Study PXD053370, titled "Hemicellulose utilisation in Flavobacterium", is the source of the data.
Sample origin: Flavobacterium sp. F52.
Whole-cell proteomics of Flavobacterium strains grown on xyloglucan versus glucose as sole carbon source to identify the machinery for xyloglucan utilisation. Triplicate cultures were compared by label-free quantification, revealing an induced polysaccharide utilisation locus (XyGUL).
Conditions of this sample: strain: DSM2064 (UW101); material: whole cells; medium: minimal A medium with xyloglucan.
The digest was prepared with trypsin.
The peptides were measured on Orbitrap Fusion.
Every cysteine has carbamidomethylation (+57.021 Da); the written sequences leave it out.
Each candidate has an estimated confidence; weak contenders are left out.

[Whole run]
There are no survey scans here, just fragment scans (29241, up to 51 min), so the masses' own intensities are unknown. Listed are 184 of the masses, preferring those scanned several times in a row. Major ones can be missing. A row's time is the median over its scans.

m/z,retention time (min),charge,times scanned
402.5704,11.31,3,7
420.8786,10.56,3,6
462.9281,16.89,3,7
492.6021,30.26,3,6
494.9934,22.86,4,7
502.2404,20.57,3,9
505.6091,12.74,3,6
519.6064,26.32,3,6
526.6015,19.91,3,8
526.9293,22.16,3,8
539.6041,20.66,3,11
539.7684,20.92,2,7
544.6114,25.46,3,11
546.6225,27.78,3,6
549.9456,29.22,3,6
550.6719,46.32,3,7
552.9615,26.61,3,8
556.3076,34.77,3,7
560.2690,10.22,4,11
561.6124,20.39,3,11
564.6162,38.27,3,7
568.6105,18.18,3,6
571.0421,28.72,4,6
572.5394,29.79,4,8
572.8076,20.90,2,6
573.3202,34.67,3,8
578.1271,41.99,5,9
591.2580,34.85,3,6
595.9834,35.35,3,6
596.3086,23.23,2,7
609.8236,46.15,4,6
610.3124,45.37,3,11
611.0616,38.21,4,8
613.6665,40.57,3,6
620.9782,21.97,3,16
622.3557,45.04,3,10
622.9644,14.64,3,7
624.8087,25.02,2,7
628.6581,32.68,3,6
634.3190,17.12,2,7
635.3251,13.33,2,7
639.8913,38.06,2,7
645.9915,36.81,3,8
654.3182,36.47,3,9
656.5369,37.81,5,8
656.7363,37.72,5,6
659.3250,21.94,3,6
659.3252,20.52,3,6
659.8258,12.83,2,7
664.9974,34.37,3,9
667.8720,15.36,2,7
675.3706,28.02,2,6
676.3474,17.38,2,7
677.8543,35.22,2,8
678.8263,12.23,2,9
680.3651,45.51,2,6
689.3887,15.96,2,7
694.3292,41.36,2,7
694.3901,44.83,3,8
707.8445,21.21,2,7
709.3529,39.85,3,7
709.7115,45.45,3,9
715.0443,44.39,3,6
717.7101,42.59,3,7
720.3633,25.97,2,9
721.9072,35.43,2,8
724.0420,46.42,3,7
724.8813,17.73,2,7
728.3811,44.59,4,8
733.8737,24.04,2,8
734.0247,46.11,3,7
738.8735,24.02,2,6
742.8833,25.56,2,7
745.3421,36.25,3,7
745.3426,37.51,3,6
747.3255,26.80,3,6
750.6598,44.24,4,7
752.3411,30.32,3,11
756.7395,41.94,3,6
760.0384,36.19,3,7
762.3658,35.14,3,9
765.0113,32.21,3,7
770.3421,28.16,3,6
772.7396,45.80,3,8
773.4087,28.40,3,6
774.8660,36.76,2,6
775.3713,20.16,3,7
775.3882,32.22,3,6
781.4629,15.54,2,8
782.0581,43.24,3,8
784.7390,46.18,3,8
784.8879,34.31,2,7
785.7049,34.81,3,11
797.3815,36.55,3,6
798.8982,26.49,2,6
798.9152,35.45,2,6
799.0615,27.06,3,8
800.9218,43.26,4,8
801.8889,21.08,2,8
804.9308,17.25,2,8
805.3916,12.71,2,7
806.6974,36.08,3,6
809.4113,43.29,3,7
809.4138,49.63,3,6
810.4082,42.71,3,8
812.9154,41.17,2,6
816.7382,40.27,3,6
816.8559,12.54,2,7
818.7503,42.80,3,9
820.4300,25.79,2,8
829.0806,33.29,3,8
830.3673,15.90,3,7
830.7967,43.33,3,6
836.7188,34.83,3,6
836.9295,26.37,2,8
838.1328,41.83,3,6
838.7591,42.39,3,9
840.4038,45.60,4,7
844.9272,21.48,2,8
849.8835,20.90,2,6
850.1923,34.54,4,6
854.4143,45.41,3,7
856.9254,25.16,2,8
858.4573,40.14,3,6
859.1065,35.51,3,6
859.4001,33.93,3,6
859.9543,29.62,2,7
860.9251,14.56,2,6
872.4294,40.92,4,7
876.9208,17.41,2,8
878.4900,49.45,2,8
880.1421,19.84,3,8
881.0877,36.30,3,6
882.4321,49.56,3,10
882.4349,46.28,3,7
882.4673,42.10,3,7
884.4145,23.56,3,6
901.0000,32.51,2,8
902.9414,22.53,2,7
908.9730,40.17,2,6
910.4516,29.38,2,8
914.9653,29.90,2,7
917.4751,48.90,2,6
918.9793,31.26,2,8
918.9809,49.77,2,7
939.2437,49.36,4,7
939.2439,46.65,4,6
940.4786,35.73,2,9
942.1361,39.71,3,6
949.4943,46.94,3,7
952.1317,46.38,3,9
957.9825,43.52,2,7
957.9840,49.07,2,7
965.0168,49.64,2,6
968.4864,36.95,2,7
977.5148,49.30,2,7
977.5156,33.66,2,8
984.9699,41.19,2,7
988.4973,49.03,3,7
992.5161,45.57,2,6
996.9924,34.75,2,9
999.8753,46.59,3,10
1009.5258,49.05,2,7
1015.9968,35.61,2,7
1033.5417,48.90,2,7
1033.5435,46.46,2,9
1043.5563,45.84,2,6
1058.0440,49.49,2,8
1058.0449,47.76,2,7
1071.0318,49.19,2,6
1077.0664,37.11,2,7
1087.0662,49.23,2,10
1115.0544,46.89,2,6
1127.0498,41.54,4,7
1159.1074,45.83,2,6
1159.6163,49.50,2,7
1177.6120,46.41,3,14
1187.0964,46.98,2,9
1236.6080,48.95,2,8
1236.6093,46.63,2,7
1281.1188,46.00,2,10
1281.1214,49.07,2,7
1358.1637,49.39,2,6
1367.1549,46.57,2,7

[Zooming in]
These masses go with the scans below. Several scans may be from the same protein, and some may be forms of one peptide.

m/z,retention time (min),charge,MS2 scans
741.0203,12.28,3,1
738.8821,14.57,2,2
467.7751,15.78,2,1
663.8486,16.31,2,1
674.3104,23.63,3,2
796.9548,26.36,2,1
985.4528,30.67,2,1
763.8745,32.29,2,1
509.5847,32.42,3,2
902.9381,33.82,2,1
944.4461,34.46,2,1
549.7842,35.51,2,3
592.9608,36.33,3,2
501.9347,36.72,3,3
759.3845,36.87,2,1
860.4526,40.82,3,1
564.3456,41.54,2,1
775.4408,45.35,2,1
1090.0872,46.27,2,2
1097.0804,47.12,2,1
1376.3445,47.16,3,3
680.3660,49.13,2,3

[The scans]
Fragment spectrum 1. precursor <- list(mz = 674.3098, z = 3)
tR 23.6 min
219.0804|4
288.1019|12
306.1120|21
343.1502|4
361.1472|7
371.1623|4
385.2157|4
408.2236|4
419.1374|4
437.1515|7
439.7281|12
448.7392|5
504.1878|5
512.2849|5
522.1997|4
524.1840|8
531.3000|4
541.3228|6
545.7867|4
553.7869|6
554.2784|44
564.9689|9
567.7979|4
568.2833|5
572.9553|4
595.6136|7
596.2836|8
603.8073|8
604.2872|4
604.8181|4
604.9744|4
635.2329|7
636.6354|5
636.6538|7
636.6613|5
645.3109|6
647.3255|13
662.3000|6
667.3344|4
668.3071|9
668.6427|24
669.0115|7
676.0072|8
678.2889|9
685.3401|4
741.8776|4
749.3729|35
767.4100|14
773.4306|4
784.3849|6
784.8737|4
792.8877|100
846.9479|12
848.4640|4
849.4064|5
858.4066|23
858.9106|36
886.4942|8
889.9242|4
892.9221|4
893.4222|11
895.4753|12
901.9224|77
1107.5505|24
Leading candidate: SMSMSFGSVPDQPETHRK
Estimated confidence: confident, 99%
Peak labels:
mz,ion
219.0804,b2
288.1019,b3-H2O
306.1120,b3
419.1374,b4-H2O
437.1515,b4
439.7281,y7-NH3²⁺
524.1840,b5
541.3228,y4
554.2784,y9²⁺
603.8073,y10²⁺
647.3255,y11²⁺
667.3344,y12-NH3²⁺
668.3071,p-H2O³⁺
668.6427,p-NH3³⁺
749.3729,y13²⁺
767.4100,y6
784.3849,y14-NH3²⁺
792.8877,y14²⁺
849.4064,y15-H2O²⁺
858.4066,y15²⁺
858.9106,y15²⁺ isotope
892.9221,y16-H2O²⁺
893.4222,y16-NH3²⁺
895.4753,y7
901.9224,y16²⁺
1107.5505,y9

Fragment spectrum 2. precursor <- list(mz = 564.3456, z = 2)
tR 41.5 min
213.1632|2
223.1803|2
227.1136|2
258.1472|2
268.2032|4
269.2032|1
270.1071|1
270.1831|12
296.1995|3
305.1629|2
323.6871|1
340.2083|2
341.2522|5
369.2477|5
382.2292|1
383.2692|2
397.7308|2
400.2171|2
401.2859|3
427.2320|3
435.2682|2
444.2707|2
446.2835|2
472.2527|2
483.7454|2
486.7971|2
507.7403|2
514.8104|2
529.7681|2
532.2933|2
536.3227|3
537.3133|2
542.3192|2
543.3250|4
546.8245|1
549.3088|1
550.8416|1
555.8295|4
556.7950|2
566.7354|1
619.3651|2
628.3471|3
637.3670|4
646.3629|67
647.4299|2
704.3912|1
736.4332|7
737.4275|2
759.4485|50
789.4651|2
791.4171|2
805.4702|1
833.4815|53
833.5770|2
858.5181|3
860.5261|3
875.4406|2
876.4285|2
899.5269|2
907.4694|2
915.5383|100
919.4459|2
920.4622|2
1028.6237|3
Leading candidate: VIGVLPNFLR
Estimated confidence: probable, 90%
Protein: Cytokinin riboside 5'-monophosphate phosphoribohydrolase (yvdD, A0AAC9D3B0, Flavobacterium anhuiense)
Peak labels:
mz,ion
213.1632,b2
270.1831,b3
323.6871,y5²⁺
341.2522,a4
369.2477,b4
435.2682,y3
472.2527,internal LPNF
514.8104,y9²⁺
532.2933,y4-NH3
549.3088,y4
555.8295,p-NH3²⁺
646.3629,y5
759.4485,y6
858.5181,y7
915.5383,y8
1028.6237,y9

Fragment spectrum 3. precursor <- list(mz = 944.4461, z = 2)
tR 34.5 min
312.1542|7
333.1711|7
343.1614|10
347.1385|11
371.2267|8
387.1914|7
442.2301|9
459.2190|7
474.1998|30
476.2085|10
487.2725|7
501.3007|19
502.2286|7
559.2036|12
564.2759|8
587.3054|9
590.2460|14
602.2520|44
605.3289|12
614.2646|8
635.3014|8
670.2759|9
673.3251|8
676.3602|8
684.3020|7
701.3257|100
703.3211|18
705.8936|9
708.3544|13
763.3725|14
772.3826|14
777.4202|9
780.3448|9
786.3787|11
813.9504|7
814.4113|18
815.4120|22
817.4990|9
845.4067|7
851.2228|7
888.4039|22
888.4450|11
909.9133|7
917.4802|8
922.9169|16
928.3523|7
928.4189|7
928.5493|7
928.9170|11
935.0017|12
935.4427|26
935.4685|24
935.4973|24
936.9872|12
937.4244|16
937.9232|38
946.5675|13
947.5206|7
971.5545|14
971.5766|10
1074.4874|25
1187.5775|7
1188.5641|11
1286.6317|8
Leading candidate: [Delta:H(2)C(2)]-DGFQQVIWTDDATHTK
Estimated confidence: possible, 40%
Runners-up: something unlisted (possible, 60%)
Protein: Branched-chain-amino-acid aminotransferase (NU08_0353, A0A444W5E2, Flavobacterium anhuiense), if the peptide is right
Peak labels:
mz,ion
474.1998,b4
602.2520,b5
635.3014,y11-NH3²⁺
684.3020,b6-NH3
701.3257,b6
763.3725,y13-NH3²⁺
814.4113,b7
845.4067,y14²⁺
888.4039,y8
935.4427,p-H2O²⁺
1074.4874,y9
1187.5775,y10
1286.6317,y11

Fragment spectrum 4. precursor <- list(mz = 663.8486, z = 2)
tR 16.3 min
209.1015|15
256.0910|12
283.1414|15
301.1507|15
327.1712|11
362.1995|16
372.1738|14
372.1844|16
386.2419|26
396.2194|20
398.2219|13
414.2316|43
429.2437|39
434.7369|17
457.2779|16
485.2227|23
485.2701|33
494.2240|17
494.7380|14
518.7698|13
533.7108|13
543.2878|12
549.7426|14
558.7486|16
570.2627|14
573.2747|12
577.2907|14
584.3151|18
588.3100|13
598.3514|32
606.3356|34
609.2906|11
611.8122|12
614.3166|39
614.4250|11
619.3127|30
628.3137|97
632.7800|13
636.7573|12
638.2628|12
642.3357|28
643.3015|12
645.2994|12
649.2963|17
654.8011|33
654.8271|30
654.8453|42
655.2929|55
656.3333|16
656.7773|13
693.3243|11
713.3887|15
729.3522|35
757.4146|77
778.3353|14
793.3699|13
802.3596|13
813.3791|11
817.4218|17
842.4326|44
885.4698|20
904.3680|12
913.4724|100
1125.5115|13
Leading candidate: DKGIAIDANPNAK
Estimated confidence: probable, 90%
Protein: Translation initiation factor IF-2 (infB, A0A444VUC0, Flavobacterium anhuiense)
Peak labels:
mz,ion
283.1414,b3-H2O
301.1507,b3
396.2194,b4-H2O
414.2316,b4
429.2437,y4
457.2779,a5
485.2701,b5
543.2878,y5
598.3514,b6
606.3356,y12²⁺
614.3166,y6
654.8453,p-H2O²⁺
713.3887,b7
729.3522,y7
842.4326,y8
913.4724,y9

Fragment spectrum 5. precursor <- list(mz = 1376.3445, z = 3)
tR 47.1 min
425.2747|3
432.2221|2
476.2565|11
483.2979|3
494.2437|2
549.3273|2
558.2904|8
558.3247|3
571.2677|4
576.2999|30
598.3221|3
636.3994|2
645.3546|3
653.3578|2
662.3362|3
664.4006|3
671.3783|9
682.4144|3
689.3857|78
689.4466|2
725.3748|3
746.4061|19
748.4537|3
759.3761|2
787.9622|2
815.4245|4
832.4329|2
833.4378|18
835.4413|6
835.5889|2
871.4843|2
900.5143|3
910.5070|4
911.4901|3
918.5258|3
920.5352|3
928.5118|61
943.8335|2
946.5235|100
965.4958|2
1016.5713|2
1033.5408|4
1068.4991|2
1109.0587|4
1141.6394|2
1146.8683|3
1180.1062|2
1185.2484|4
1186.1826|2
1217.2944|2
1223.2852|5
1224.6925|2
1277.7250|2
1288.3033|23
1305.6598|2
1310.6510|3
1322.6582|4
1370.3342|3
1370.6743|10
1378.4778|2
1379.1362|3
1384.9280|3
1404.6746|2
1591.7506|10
Leading candidate: YTPTLLGSIPFMGEAEAAEVVEAANAAYDKGQGLWPTMK
Estimated confidence: possible, 60%
Runners-up: something unlisted (possible, 40%)
Peak labels:
mz,ion
425.2747,internal PTLL
476.2565,y4
558.2904,b5-H2O
576.2999,b5
662.3362,y5
671.3783,b6-H2O
689.3857,b6
746.4061,b7
815.4245,b8-H2O
832.4329,y7
833.4378,b8
918.5258,a9
928.5118,b9-H2O
946.5235,b9
1288.3033,y37³⁺
1310.6510,y25²⁺
1370.3342,p-H2O³⁺
1370.6743,p-NH3³⁺

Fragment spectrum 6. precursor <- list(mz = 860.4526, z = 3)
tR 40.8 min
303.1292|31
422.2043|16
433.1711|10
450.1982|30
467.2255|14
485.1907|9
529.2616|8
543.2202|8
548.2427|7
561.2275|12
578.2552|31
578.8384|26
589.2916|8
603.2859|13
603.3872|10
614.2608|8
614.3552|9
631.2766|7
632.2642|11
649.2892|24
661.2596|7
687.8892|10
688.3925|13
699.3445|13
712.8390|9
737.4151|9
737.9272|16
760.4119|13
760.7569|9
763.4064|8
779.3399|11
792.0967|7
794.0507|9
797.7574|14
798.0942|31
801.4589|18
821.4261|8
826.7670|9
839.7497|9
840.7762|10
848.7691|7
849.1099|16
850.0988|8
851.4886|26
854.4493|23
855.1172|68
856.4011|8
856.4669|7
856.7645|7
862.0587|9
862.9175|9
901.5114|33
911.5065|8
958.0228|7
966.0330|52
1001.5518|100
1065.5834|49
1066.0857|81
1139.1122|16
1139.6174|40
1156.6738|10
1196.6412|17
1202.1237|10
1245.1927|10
Leading candidate: TSNFQAETVQVFAPVNKDILMVK
Estimated confidence: confident, 99%
Peak labels:
mz,ion
303.1292,b3
422.2043,a4
433.1711,b4-NH3
450.1982,b4
561.2275,b5-NH3
578.2552,b5
578.8384,y10²⁺
603.3872,y5
614.3552,y11²⁺
631.2766,b6-H2O
632.2642,b6-NH3
649.2892,b6
687.8892,y12²⁺
688.3925,y12²⁺ isotope
737.4151,y13²⁺
797.7574,y21³⁺
798.0942,y21³⁺ isotope
801.4589,y14²⁺
826.7670,y22³⁺
854.4493,p-H2O³⁺
901.5114,y16²⁺
966.0330,y17²⁺
1001.5518,y18²⁺
1065.5834,y19²⁺
1066.0857,y19²⁺ isotope
1139.1122,y20²⁺
1139.6174,y20²⁺ isotope
1156.6738,y10

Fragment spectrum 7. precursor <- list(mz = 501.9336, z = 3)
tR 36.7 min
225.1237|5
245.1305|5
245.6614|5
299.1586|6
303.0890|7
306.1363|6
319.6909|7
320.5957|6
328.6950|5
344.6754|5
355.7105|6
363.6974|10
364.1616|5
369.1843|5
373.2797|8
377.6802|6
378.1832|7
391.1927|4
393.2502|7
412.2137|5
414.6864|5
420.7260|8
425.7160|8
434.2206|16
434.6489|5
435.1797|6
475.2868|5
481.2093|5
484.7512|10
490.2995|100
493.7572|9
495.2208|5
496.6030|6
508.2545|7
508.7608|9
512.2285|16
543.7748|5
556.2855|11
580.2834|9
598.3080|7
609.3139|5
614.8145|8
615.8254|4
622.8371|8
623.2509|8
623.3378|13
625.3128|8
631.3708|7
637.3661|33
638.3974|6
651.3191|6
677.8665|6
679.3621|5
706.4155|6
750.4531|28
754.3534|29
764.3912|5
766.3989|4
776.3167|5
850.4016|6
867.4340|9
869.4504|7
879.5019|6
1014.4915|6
Leading candidate: MKHDLELFPFVK
Estimated confidence: probable, 90%
Protein: Methylmalonyl-CoA mutase (NU08_0012, A0A444W3V9, Flavobacterium anhuiense)
Peak labels:
mz,ion
377.6802,b6²⁺
393.2502,y3
425.7160,b7-NH3²⁺
434.2206,b7²⁺
490.2995,y4
495.2208,internal HDLE
512.2285,b4
556.2855,b9²⁺
622.8371,y10²⁺
623.3378,y10²⁺ isotope
625.3128,b5
637.3661,y5
677.8665,y11-H2O²⁺
679.3621,b11²⁺
750.4531,y6
754.3534,b6
850.4016,b7-NH3
867.4340,b7
879.5019,y7
1014.4915,b8

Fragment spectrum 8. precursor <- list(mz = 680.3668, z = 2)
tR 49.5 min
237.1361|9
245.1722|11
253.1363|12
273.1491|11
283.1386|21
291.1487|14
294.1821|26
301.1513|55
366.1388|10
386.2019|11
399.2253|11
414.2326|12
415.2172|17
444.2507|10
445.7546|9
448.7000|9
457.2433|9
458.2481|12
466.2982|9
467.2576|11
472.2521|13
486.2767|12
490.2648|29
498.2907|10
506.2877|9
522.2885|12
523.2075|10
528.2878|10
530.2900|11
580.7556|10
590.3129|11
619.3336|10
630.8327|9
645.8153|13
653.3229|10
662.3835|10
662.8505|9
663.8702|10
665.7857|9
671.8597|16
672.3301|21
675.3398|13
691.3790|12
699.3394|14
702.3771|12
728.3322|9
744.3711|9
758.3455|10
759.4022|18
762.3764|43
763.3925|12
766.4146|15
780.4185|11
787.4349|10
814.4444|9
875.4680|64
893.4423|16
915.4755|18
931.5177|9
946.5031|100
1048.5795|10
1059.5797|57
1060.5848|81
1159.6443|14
Leading candidate: NSVLALSFAYKF
Estimated confidence: confident, 99%
Peak labels:
mz,ion
283.1386,b3-H2O
294.1821,y2
301.1513,b3
414.2326,b4
457.2433,y3
467.2576,b5-H2O
528.2878,y4
530.2900,y9²⁺
671.8597,p-NH3²⁺
675.3398,y5
744.3711,y6-H2O
762.3764,y6
814.4444,b8-H2O
875.4680,y7
946.5031,y8
1059.5797,y9

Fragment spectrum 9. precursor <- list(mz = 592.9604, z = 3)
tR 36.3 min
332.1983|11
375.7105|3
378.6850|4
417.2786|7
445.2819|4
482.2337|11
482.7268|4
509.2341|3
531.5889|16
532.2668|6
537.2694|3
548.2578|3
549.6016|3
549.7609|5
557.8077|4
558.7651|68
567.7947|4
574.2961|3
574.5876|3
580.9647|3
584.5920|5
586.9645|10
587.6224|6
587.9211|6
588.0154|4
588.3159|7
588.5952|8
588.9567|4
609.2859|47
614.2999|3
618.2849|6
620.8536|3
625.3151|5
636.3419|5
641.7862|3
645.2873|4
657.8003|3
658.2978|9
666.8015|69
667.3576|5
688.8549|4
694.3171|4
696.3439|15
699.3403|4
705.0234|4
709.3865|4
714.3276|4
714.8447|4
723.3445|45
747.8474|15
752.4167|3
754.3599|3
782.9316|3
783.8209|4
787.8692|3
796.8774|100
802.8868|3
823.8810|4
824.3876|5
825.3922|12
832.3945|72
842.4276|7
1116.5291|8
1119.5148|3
Leading candidate: IAFLDTPGHEAFTAMR
Estimated confidence: confident, 99%
Protein: Translation initiation factor IF-2 (infB, A0A444VUC0, Flavobacterium anhuiense)
Peak labels:
mz,ion
332.1983,b3
445.2819,b4
531.5889,y14³⁺
532.2668,b10-H2O²⁺
549.7609,y10-H2O²⁺
558.7651,y10²⁺
586.9645,p-H2O³⁺
609.2859,y11²⁺
625.3151,y5
657.8003,y12-H2O²⁺
658.2978,y12-NH3²⁺
666.8015,y12²⁺
696.3439,y6
714.3276,y13-H2O²⁺
714.8447,y13-NH3²⁺
723.3445,y13²⁺
787.8692,y14-H2O²⁺
796.8774,y14²⁺
823.8810,y15-NH3²⁺
824.3876,y15-NH3²⁺ isotope
825.3922,y7
832.3945,y15²⁺
1116.5291,y10

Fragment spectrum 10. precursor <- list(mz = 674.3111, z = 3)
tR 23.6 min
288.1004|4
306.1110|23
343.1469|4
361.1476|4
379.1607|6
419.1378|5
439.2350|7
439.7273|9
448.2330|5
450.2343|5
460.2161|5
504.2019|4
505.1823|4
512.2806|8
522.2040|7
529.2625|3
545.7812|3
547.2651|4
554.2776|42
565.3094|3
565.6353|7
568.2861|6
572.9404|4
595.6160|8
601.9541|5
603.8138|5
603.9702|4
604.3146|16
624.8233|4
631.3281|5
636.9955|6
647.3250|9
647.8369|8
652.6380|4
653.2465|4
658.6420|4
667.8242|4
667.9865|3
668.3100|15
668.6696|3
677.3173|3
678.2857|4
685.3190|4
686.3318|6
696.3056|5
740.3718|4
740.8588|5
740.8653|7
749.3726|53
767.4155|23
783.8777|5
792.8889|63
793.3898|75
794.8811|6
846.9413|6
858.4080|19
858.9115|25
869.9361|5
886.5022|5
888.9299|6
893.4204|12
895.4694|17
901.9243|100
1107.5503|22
Same precursor as scan 1 and at about the same time. Recurring here: that scan's y9, y9²⁺, y10²⁺, y11²⁺, y13²⁺, y14²⁺, y15²⁺ and y16²⁺.
Leading candidate: SMSMSFGSVPDQPETHRK
Estimated confidence: confident, 99%
Peak labels:
mz,ion
288.1004,b3-H2O
306.1110,b3
379.1607,internal SFGS
419.1378,b4-H2O
439.2350,y7-H2O²⁺
439.7273,y7-NH3²⁺
554.2776,y9²⁺
603.8138,y10²⁺
647.3250,y11²⁺
668.3100,p-H2O³⁺
740.3718,y13-H2O²⁺
740.8653,y13-NH3²⁺
749.3726,y13²⁺
767.4155,y6
783.8777,y14-H2O²⁺
792.8889,y14²⁺
793.3898,y14²⁺ isotope
858.4080,y15²⁺
858.9115,y15²⁺ isotope
895.4694,y7
901.9243,y16²⁺
1107.5503,y9

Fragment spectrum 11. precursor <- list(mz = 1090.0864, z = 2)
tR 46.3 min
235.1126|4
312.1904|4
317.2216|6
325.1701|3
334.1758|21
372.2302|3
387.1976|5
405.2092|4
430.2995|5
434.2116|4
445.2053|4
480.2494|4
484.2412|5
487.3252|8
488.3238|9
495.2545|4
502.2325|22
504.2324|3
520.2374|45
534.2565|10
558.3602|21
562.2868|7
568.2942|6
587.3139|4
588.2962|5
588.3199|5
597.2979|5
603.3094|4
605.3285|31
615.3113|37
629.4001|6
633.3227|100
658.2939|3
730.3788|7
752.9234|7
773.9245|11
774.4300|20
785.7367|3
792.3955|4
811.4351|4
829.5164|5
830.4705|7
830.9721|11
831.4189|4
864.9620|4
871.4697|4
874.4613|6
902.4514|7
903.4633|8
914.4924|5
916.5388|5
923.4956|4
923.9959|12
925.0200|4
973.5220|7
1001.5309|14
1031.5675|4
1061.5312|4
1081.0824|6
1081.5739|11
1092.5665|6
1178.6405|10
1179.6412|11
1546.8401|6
Leading candidate: SFVADLPTAVFDSSLAAGILGK
Estimated confidence: confident, 99%
Peak labels:
mz,ion
312.1904,internal LPT
317.2216,y3
334.1758,b3
387.1976,b4-H2O
405.2092,b4
430.2995,y4
487.3252,y5
502.2325,b5-H2O
520.2374,b5
558.3602,y6
605.3285,a6
615.3113,b6-H2O
629.4001,y7
633.3227,b6
730.3788,b7
773.9245,y16²⁺
774.4300,y16²⁺ isotope
829.5164,y9
830.4705,y17²⁺
830.9721,y17²⁺ isotope
831.4189,b8
874.4613,a9
902.4514,b9
914.4924,y19-H2O²⁺
916.5388,y10
923.4956,y19²⁺
1001.5309,b10
1031.5675,y11
1081.0824,p-H2O²⁺
1081.5739,p-NH3²⁺
1178.6405,y12
1179.6412,y12 isotope
1546.8401,y16

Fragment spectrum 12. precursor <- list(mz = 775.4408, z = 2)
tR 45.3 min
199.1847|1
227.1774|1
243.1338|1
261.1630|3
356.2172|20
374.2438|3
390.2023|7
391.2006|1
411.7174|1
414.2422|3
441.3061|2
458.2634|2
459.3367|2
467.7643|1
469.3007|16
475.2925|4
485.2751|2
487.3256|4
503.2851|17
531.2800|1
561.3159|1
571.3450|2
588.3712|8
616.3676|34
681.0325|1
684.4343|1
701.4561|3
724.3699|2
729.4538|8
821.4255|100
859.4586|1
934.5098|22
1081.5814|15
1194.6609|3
Leading candidate: IIELFIPYFPAAR
Estimated confidence: confident, 99%
Peak labels:
mz,ion
227.1774,b2
243.1338,internal IE
356.2172,b3
374.2438,internal LFI
390.2023,internal ELF
414.2422,y4
441.3061,a4
467.7643,y8²⁺
469.3007,b4
503.2851,internal IELF
561.3159,y5
588.3712,a5
616.3676,b5
701.4561,a6
724.3699,y6
729.4538,b6
821.4255,y7
934.5098,y8
1081.5814,y9
1194.6609,y10

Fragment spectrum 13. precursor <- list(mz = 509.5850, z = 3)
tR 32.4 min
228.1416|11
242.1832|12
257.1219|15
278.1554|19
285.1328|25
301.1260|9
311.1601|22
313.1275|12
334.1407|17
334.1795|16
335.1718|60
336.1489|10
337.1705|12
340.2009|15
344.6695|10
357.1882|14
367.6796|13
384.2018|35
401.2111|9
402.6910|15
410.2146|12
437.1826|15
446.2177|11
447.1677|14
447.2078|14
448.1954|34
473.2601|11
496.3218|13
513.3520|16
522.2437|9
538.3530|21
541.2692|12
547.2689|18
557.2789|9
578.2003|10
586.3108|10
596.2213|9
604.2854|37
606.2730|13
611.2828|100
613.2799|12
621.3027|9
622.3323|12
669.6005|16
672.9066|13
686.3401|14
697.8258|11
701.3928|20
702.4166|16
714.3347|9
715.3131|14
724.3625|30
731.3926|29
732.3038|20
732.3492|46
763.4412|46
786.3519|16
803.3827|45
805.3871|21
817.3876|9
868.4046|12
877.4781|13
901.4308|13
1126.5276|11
Leading candidate: VFHYGQAIFEGMK
Estimated confidence: confident, 99%
Protein: Branched-chain-amino-acid aminotransferase (NU08_0353, A0A444W5E2, Flavobacterium anhuiense)
Peak labels:
mz,ion
257.1219,internal GQA
278.1554,y2
334.1407,internal FEG
335.1718,y3
384.2018,b3
448.1954,internal FHY
547.2689,b4
604.2854,b5
611.2828,y5
714.3347,y12²⁺
715.3131,b6-NH3
724.3625,y6
732.3492,b6
786.3519,b7-NH3
803.3827,b7
1126.5276,y10-NH3

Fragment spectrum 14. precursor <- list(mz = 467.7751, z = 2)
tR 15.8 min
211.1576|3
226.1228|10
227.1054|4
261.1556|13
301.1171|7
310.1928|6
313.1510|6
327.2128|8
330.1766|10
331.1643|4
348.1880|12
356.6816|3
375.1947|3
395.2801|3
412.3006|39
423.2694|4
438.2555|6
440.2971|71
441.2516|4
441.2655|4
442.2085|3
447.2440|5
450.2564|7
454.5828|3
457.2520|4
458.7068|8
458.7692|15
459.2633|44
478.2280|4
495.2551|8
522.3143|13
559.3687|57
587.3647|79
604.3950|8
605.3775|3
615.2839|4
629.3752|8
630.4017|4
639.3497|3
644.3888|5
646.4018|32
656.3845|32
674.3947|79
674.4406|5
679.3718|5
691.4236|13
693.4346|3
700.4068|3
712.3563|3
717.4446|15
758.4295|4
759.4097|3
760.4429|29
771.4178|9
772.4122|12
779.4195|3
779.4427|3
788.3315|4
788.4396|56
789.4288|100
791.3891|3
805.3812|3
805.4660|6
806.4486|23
Leading candidate: RVAIFSNK
Estimated confidence: confident, 99%
Protein: Beta sliding clamp (dnaN, A0A1G5IXQ5, Flavobacterium anhuiense)
Peak labels:
mz,ion
261.1556,y2
327.2128,b3
330.1766,y3-H2O
331.1643,y3-NH3
348.1880,y3
412.3006,a4
423.2694,b4-NH3
440.2971,b4
458.7692,p-H2O²⁺
459.2633,p-NH3²⁺
478.2280,y4-NH3
495.2551,y4
559.3687,a5
587.3647,b5
646.4018,a6
656.3845,b6-H2O
674.3947,b6
679.3718,y6
760.4429,a7
771.4178,b7-NH3
788.4396,b7

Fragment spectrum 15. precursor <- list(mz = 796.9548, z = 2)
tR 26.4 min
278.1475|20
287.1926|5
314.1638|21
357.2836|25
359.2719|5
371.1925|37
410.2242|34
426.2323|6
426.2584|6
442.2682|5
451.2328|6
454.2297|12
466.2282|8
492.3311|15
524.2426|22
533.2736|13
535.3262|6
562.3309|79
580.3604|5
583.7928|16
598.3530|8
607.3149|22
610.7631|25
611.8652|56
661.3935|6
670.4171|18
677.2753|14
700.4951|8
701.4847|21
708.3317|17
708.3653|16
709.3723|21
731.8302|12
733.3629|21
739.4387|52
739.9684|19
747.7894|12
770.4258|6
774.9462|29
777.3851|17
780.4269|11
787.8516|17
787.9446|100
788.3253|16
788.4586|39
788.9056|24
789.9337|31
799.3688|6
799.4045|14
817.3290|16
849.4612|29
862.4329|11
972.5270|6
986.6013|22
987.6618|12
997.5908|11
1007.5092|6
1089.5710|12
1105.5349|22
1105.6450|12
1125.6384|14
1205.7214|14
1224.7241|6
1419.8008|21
Leading candidate: DGVVVHTGELVALKR
Estimated confidence: confident, 99%
Protein: Translation initiation factor IF-2 (infB, A0A444VUC0, Flavobacterium anhuiense)
Peak labels:
mz,ion
371.1925,b4
562.3309,y10²⁺
607.3149,b6
611.8652,y11²⁺
661.3935,y12²⁺
708.3653,b7
739.4387,y14²⁺
787.9446,p-H2O²⁺
788.4586,p-NH3²⁺
986.6013,y9
1007.5092,b10
1105.6450,y10-H2O

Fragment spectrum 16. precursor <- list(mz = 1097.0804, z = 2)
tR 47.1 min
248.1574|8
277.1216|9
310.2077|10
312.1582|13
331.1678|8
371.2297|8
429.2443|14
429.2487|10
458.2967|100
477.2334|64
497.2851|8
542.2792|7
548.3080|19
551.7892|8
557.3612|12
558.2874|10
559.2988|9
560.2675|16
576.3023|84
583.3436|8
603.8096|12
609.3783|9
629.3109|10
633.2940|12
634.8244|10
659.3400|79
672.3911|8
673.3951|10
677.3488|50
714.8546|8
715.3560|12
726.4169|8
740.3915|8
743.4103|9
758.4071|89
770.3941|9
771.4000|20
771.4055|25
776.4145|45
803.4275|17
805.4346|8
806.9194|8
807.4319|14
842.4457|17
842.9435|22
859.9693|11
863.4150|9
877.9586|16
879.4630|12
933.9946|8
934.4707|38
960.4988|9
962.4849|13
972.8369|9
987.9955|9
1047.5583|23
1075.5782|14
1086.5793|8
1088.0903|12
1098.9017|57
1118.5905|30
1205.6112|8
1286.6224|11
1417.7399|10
Leading candidate: VTEFVTVGEIAIMMDVPITK
Estimated confidence: confident, 99%
Protein: Translation initiation factor IF-2 (infB, A0A444VUC0, Flavobacterium anhuiense)
Peak labels:
mz,ion
248.1574,y2
312.1582,b3-H2O
429.2487,internal IAIM
458.2967,y4
477.2334,b4
548.3080,a5
557.3612,y5
558.2874,b5-H2O
576.3023,b5
659.3400,b6-H2O
672.3911,y6
677.3488,b6
758.4071,b7-H2O
776.4145,b7
803.4275,y7
934.4707,y8
962.4849,b9
1047.5583,y9
1118.5905,y10
1417.7399,y13

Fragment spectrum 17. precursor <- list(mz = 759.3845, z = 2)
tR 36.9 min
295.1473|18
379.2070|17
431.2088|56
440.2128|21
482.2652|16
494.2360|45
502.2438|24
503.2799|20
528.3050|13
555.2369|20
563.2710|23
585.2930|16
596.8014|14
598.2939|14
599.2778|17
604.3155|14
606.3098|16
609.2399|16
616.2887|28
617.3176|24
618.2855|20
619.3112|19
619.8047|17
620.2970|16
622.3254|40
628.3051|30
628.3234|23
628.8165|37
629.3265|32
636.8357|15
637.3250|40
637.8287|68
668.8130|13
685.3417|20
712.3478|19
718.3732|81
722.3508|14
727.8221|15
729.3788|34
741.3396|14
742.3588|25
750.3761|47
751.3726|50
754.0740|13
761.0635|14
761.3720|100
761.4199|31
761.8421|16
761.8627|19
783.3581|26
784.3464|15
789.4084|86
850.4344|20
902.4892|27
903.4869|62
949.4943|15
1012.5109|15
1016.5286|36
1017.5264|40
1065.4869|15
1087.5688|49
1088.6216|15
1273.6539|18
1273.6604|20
Leading candidate: MIWANLATNDIQK
Estimated confidence: probable, 90%
Peak labels:
mz,ion
431.2088,b3
502.2438,b4
503.2799,y4
616.2887,b5
617.3176,y5
628.3234,y11-H2O²⁺
628.8165,y11-NH3²⁺
637.3250,y11²⁺
712.3478,b6-NH3
718.3732,y6
729.3788,b6
750.3761,p-H2O²⁺
789.4084,y7
902.4892,y8
1016.5286,y9
1017.5264,y9 isotope
1087.5688,y10
1273.6539,y11

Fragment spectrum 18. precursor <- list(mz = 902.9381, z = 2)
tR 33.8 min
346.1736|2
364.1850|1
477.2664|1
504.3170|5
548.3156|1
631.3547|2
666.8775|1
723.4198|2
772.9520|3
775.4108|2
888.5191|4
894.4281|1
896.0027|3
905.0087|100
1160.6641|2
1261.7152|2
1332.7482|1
Leading candidate: LESFYNIKDFENASK
Estimated confidence: possible, 60%
Runners-up: something unlisted (possible, 40%)
Peak labels:
mz,ion
894.4281,p-NH3²⁺

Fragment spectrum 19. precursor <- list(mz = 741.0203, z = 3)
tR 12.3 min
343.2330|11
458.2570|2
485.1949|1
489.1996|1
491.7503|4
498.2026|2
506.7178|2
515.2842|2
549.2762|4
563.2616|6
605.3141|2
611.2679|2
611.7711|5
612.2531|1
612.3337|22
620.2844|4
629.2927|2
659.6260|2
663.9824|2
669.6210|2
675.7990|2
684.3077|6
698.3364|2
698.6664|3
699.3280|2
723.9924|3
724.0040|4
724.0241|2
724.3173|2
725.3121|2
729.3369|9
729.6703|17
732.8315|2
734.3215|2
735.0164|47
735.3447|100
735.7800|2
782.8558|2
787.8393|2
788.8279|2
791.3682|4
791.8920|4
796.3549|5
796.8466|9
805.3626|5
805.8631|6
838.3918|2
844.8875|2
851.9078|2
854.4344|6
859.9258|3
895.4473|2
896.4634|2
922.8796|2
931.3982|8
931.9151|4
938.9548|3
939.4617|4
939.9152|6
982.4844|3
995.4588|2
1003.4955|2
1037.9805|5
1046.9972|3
Leading candidate: QSESAHKEDINQNQPGDPVK
Estimated confidence: confident, 99%
Protein: NADP-dependent 3-hydroxy acid dehydrogenase YdfG (SAMN02927916_4524, A0ABY0M3X1, Flavobacterium anhuiense)
Peak labels:
mz,ion
343.2330,y3
458.2570,y4
485.1949,b5-H2O
491.7503,y9²⁺
498.2026,b9-NH3²⁺
506.7178,b9²⁺
515.2842,y5
563.2616,b10²⁺
605.3141,y11²⁺
611.2679,b11-H2O²⁺
611.7711,b11-NH3²⁺
612.3337,y6
620.2844,b11²⁺
675.7990,b12-NH3²⁺
684.3077,b12²⁺
698.3364,y19³⁺
698.6664,y19³⁺ isotope
732.8315,b13-NH3²⁺
735.0164,p-H2O³⁺
735.3447,p-NH3³⁺
796.3549,b14-H2O²⁺
796.8466,b14-NH3²⁺
805.3626,b14²⁺
805.8631,b14²⁺ isotope
844.8875,b15-H2O²⁺
854.4344,y8
859.9258,y15²⁺
895.4473,y16²⁺
931.3982,b17-NH3²⁺
938.9548,y17²⁺
939.4617,y17²⁺ isotope
939.9152,b17²⁺
982.4844,y9
1003.4955,y18²⁺
1037.9805,b19²⁺
1046.9972,y19²⁺

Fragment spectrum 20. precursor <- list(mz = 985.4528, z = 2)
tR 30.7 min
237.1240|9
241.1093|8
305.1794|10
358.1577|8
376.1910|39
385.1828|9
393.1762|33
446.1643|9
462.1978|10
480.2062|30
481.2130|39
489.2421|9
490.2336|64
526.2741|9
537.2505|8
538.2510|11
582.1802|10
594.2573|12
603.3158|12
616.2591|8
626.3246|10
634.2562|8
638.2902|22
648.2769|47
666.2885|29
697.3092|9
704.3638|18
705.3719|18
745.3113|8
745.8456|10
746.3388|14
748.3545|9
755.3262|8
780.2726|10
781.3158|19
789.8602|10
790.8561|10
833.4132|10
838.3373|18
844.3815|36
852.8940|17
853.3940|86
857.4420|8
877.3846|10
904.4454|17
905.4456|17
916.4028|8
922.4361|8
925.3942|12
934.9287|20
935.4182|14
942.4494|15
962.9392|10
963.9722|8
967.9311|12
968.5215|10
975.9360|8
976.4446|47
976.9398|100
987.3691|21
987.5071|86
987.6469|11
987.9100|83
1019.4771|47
Leading candidate: unassigned

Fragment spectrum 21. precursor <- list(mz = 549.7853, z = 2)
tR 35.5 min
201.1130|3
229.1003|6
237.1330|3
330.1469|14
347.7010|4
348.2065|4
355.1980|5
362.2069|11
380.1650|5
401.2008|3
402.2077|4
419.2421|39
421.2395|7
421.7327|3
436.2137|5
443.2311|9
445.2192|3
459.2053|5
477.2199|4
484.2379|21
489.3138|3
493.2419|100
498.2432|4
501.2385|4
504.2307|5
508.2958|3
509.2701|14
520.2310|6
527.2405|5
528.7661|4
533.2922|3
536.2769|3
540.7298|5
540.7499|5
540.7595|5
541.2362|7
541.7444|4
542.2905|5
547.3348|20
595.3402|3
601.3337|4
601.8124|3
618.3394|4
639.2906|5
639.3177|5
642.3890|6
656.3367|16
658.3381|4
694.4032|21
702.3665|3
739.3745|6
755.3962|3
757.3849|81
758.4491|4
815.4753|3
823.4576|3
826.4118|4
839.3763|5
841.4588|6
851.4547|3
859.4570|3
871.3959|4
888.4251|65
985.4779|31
Leading candidate: LPMTFFSQK
Estimated confidence: confident, 99%
Protein: ABC transporter related protein (NU08_2281, A0A444VYJ9, Flavobacterium anhuiense)
Peak labels:
mz,ion
229.1003,internal PM
330.1469,internal PMT
380.1650,internal MTF
443.2311,b4
484.2379,y8-H2O²⁺
493.2419,y8²⁺
509.2701,y4
639.3177,y5-NH3
656.3367,y5
739.3745,y6-H2O
757.3849,y6
871.3959,y7-NH3
888.4251,y7
985.4779,y8

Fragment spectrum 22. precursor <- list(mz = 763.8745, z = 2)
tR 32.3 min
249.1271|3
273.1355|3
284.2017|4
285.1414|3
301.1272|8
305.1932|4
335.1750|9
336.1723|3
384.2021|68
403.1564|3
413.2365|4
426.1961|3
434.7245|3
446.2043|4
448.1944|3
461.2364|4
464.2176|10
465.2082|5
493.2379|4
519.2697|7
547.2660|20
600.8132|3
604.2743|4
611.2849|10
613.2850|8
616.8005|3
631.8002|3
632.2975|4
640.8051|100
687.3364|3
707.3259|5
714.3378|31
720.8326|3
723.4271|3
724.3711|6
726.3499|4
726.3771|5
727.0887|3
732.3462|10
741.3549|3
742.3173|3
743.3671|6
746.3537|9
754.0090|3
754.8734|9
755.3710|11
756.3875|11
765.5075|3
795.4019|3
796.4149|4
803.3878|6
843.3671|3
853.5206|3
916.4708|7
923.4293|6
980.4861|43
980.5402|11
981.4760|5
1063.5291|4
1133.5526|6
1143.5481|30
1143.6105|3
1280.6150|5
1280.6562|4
Same neutral mass as scan 13, at another charge and at about the same time. The peaks in common include that scan's b3, b4, b6, b7, y3, y5, y6 and y12²⁺.
Leading candidate: VFHYGQAIFEGMK
Estimated confidence: confident, 99%
Protein: Branched-chain-amino-acid aminotransferase (NU08_0353, A0A444W5E2, Flavobacterium anhuiense)
Peak labels:
mz,ion
273.1355,internal HY-CO
301.1272,internal HY
335.1750,y3
384.2021,b3
446.2043,y4-H2O
448.1944,internal FHY
461.2364,internal AIFE
464.2176,y4
519.2697,a4
547.2660,b4
611.2849,y5
631.8002,y11-H2O²⁺
632.2975,y11-NH3²⁺
640.8051,y11²⁺
714.3378,y12²⁺
724.3711,y6
732.3462,b6
754.8734,p-H2O²⁺
755.3710,p-NH3²⁺
795.4019,y7
803.3878,b7
916.4708,b8
980.4861,y9
1063.5291,b9
1143.5481,y10
1280.6150,y11

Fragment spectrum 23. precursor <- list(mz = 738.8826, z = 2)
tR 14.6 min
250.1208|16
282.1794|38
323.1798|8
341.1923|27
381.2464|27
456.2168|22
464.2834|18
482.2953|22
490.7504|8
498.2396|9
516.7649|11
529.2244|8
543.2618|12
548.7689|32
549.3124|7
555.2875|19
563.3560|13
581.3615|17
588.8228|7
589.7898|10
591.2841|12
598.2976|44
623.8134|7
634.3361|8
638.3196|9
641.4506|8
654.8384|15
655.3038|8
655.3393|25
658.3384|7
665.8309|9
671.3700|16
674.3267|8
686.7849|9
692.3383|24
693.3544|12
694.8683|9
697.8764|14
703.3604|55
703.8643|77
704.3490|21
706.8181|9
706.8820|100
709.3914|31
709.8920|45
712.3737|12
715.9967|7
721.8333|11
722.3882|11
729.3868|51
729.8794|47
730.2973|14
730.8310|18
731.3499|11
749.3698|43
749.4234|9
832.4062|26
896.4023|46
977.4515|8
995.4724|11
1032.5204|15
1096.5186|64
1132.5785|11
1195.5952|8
Leading candidate: APIVTVM[Oxidation]GHVDHGK
Estimated confidence: confident, 99%
Protein: Translation initiation factor IF-2 (infB, A0A444VUC0, Flavobacterium anhuiense)
Peak labels:
mz,ion
282.1794,b3
323.1798,y3-H2O
341.1923,y3
381.2464,b4
456.2168,y4
464.2834,b5-H2O
482.2953,b5
498.2396,y9²⁺
516.7649,y10-CH4SO²⁺
548.7689,y10²⁺
555.2875,y5
563.3560,b6-H2O
581.3615,b6
589.7898,y11-NH3²⁺
598.2976,y11²⁺
654.8384,y12²⁺
665.8309,b13²⁺
671.3700,y13-CH4SO²⁺
674.3267,y6-H2O
692.3383,y6
703.3604,y13²⁺
703.8643,y13²⁺ isotope
706.8820,p-CH4SO²⁺
729.8794,p-H2O²⁺
731.3499,y7-H2O
749.3698,y7
832.4062,y8-CH4SO
896.4023,y8
977.4515,y9-H2O
995.4724,y9
1032.5204,y10-CH4SO
1096.5186,y10
1195.5952,y11

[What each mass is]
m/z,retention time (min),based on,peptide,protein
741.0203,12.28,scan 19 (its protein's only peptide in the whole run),QSESAHKEDINQNQPGDPVK,NADP-dependent 3-hydroxy acid dehydrogenase YdfG (A0ABY0M3X1) (rests on one peptide)
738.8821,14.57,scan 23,APIVTVM[Oxidation]GHVDHGK,infB
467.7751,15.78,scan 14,RVAIFSNK,dnaN
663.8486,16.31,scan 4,DKGIAIDANPNAK,infB
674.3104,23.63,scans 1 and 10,SMSMSFGSVPDQPETHRK,-
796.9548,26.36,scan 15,DGVVVHTGELVALKR,infB
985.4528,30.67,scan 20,unlabelled,-
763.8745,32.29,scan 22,VFHYGQAIFEGMK,Branched-chain-amino-acid aminotransferase (A0A444W5E2)
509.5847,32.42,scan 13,VFHYGQAIFEGMK,Branched-chain-amino-acid aminotransferase (A0A444W5E2)
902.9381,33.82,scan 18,LESFYNIKDFENASK (uncertain),-
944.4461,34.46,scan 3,[Delta:H(2)C(2)]-DGFQQVIWTDDATHTK (only a guess),"Branched-chain-amino-acid aminotransferase (A0A444W5E2), if the peptide is right"
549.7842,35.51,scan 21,LPMTFFSQK,ABC transporter related protein (A0A444VYJ9)
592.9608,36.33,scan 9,IAFLDTPGHEAFTAMR,infB
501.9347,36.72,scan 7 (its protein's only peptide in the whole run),MKHDLELFPFVK,Methylmalonyl-CoA mutase (A0A444W3V9) (rests on one peptide)
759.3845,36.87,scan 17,MIWANLATNDIQK,-
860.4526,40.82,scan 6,TSNFQAETVQVFAPVNKDILMVK,-
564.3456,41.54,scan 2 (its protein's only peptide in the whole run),VIGVLPNFLR,yvdD (rests on one peptide)
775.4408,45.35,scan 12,IIELFIPYFPAAR,-
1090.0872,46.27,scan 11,SFVADLPTAVFDSSLAAGILGK,-
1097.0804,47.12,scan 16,VTEFVTVGEIAIMMDVPITK,infB
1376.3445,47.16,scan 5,YTPTLLGSIPFMGEAEAAEVVEAANAAYDKGQGLWPTMK (uncertain),-
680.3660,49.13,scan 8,NSVLALSFAYKF,-

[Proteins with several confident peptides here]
- Scans 4, 9, 15, 16 and 23: 5 peptides of Translation initiation factor IF-2 (infB, A0A444VUC0, Flavobacterium anhuiense). These scans cover residues 29-41, 380-399, 458-471, 508-523 and 901-915 of its 958 residues.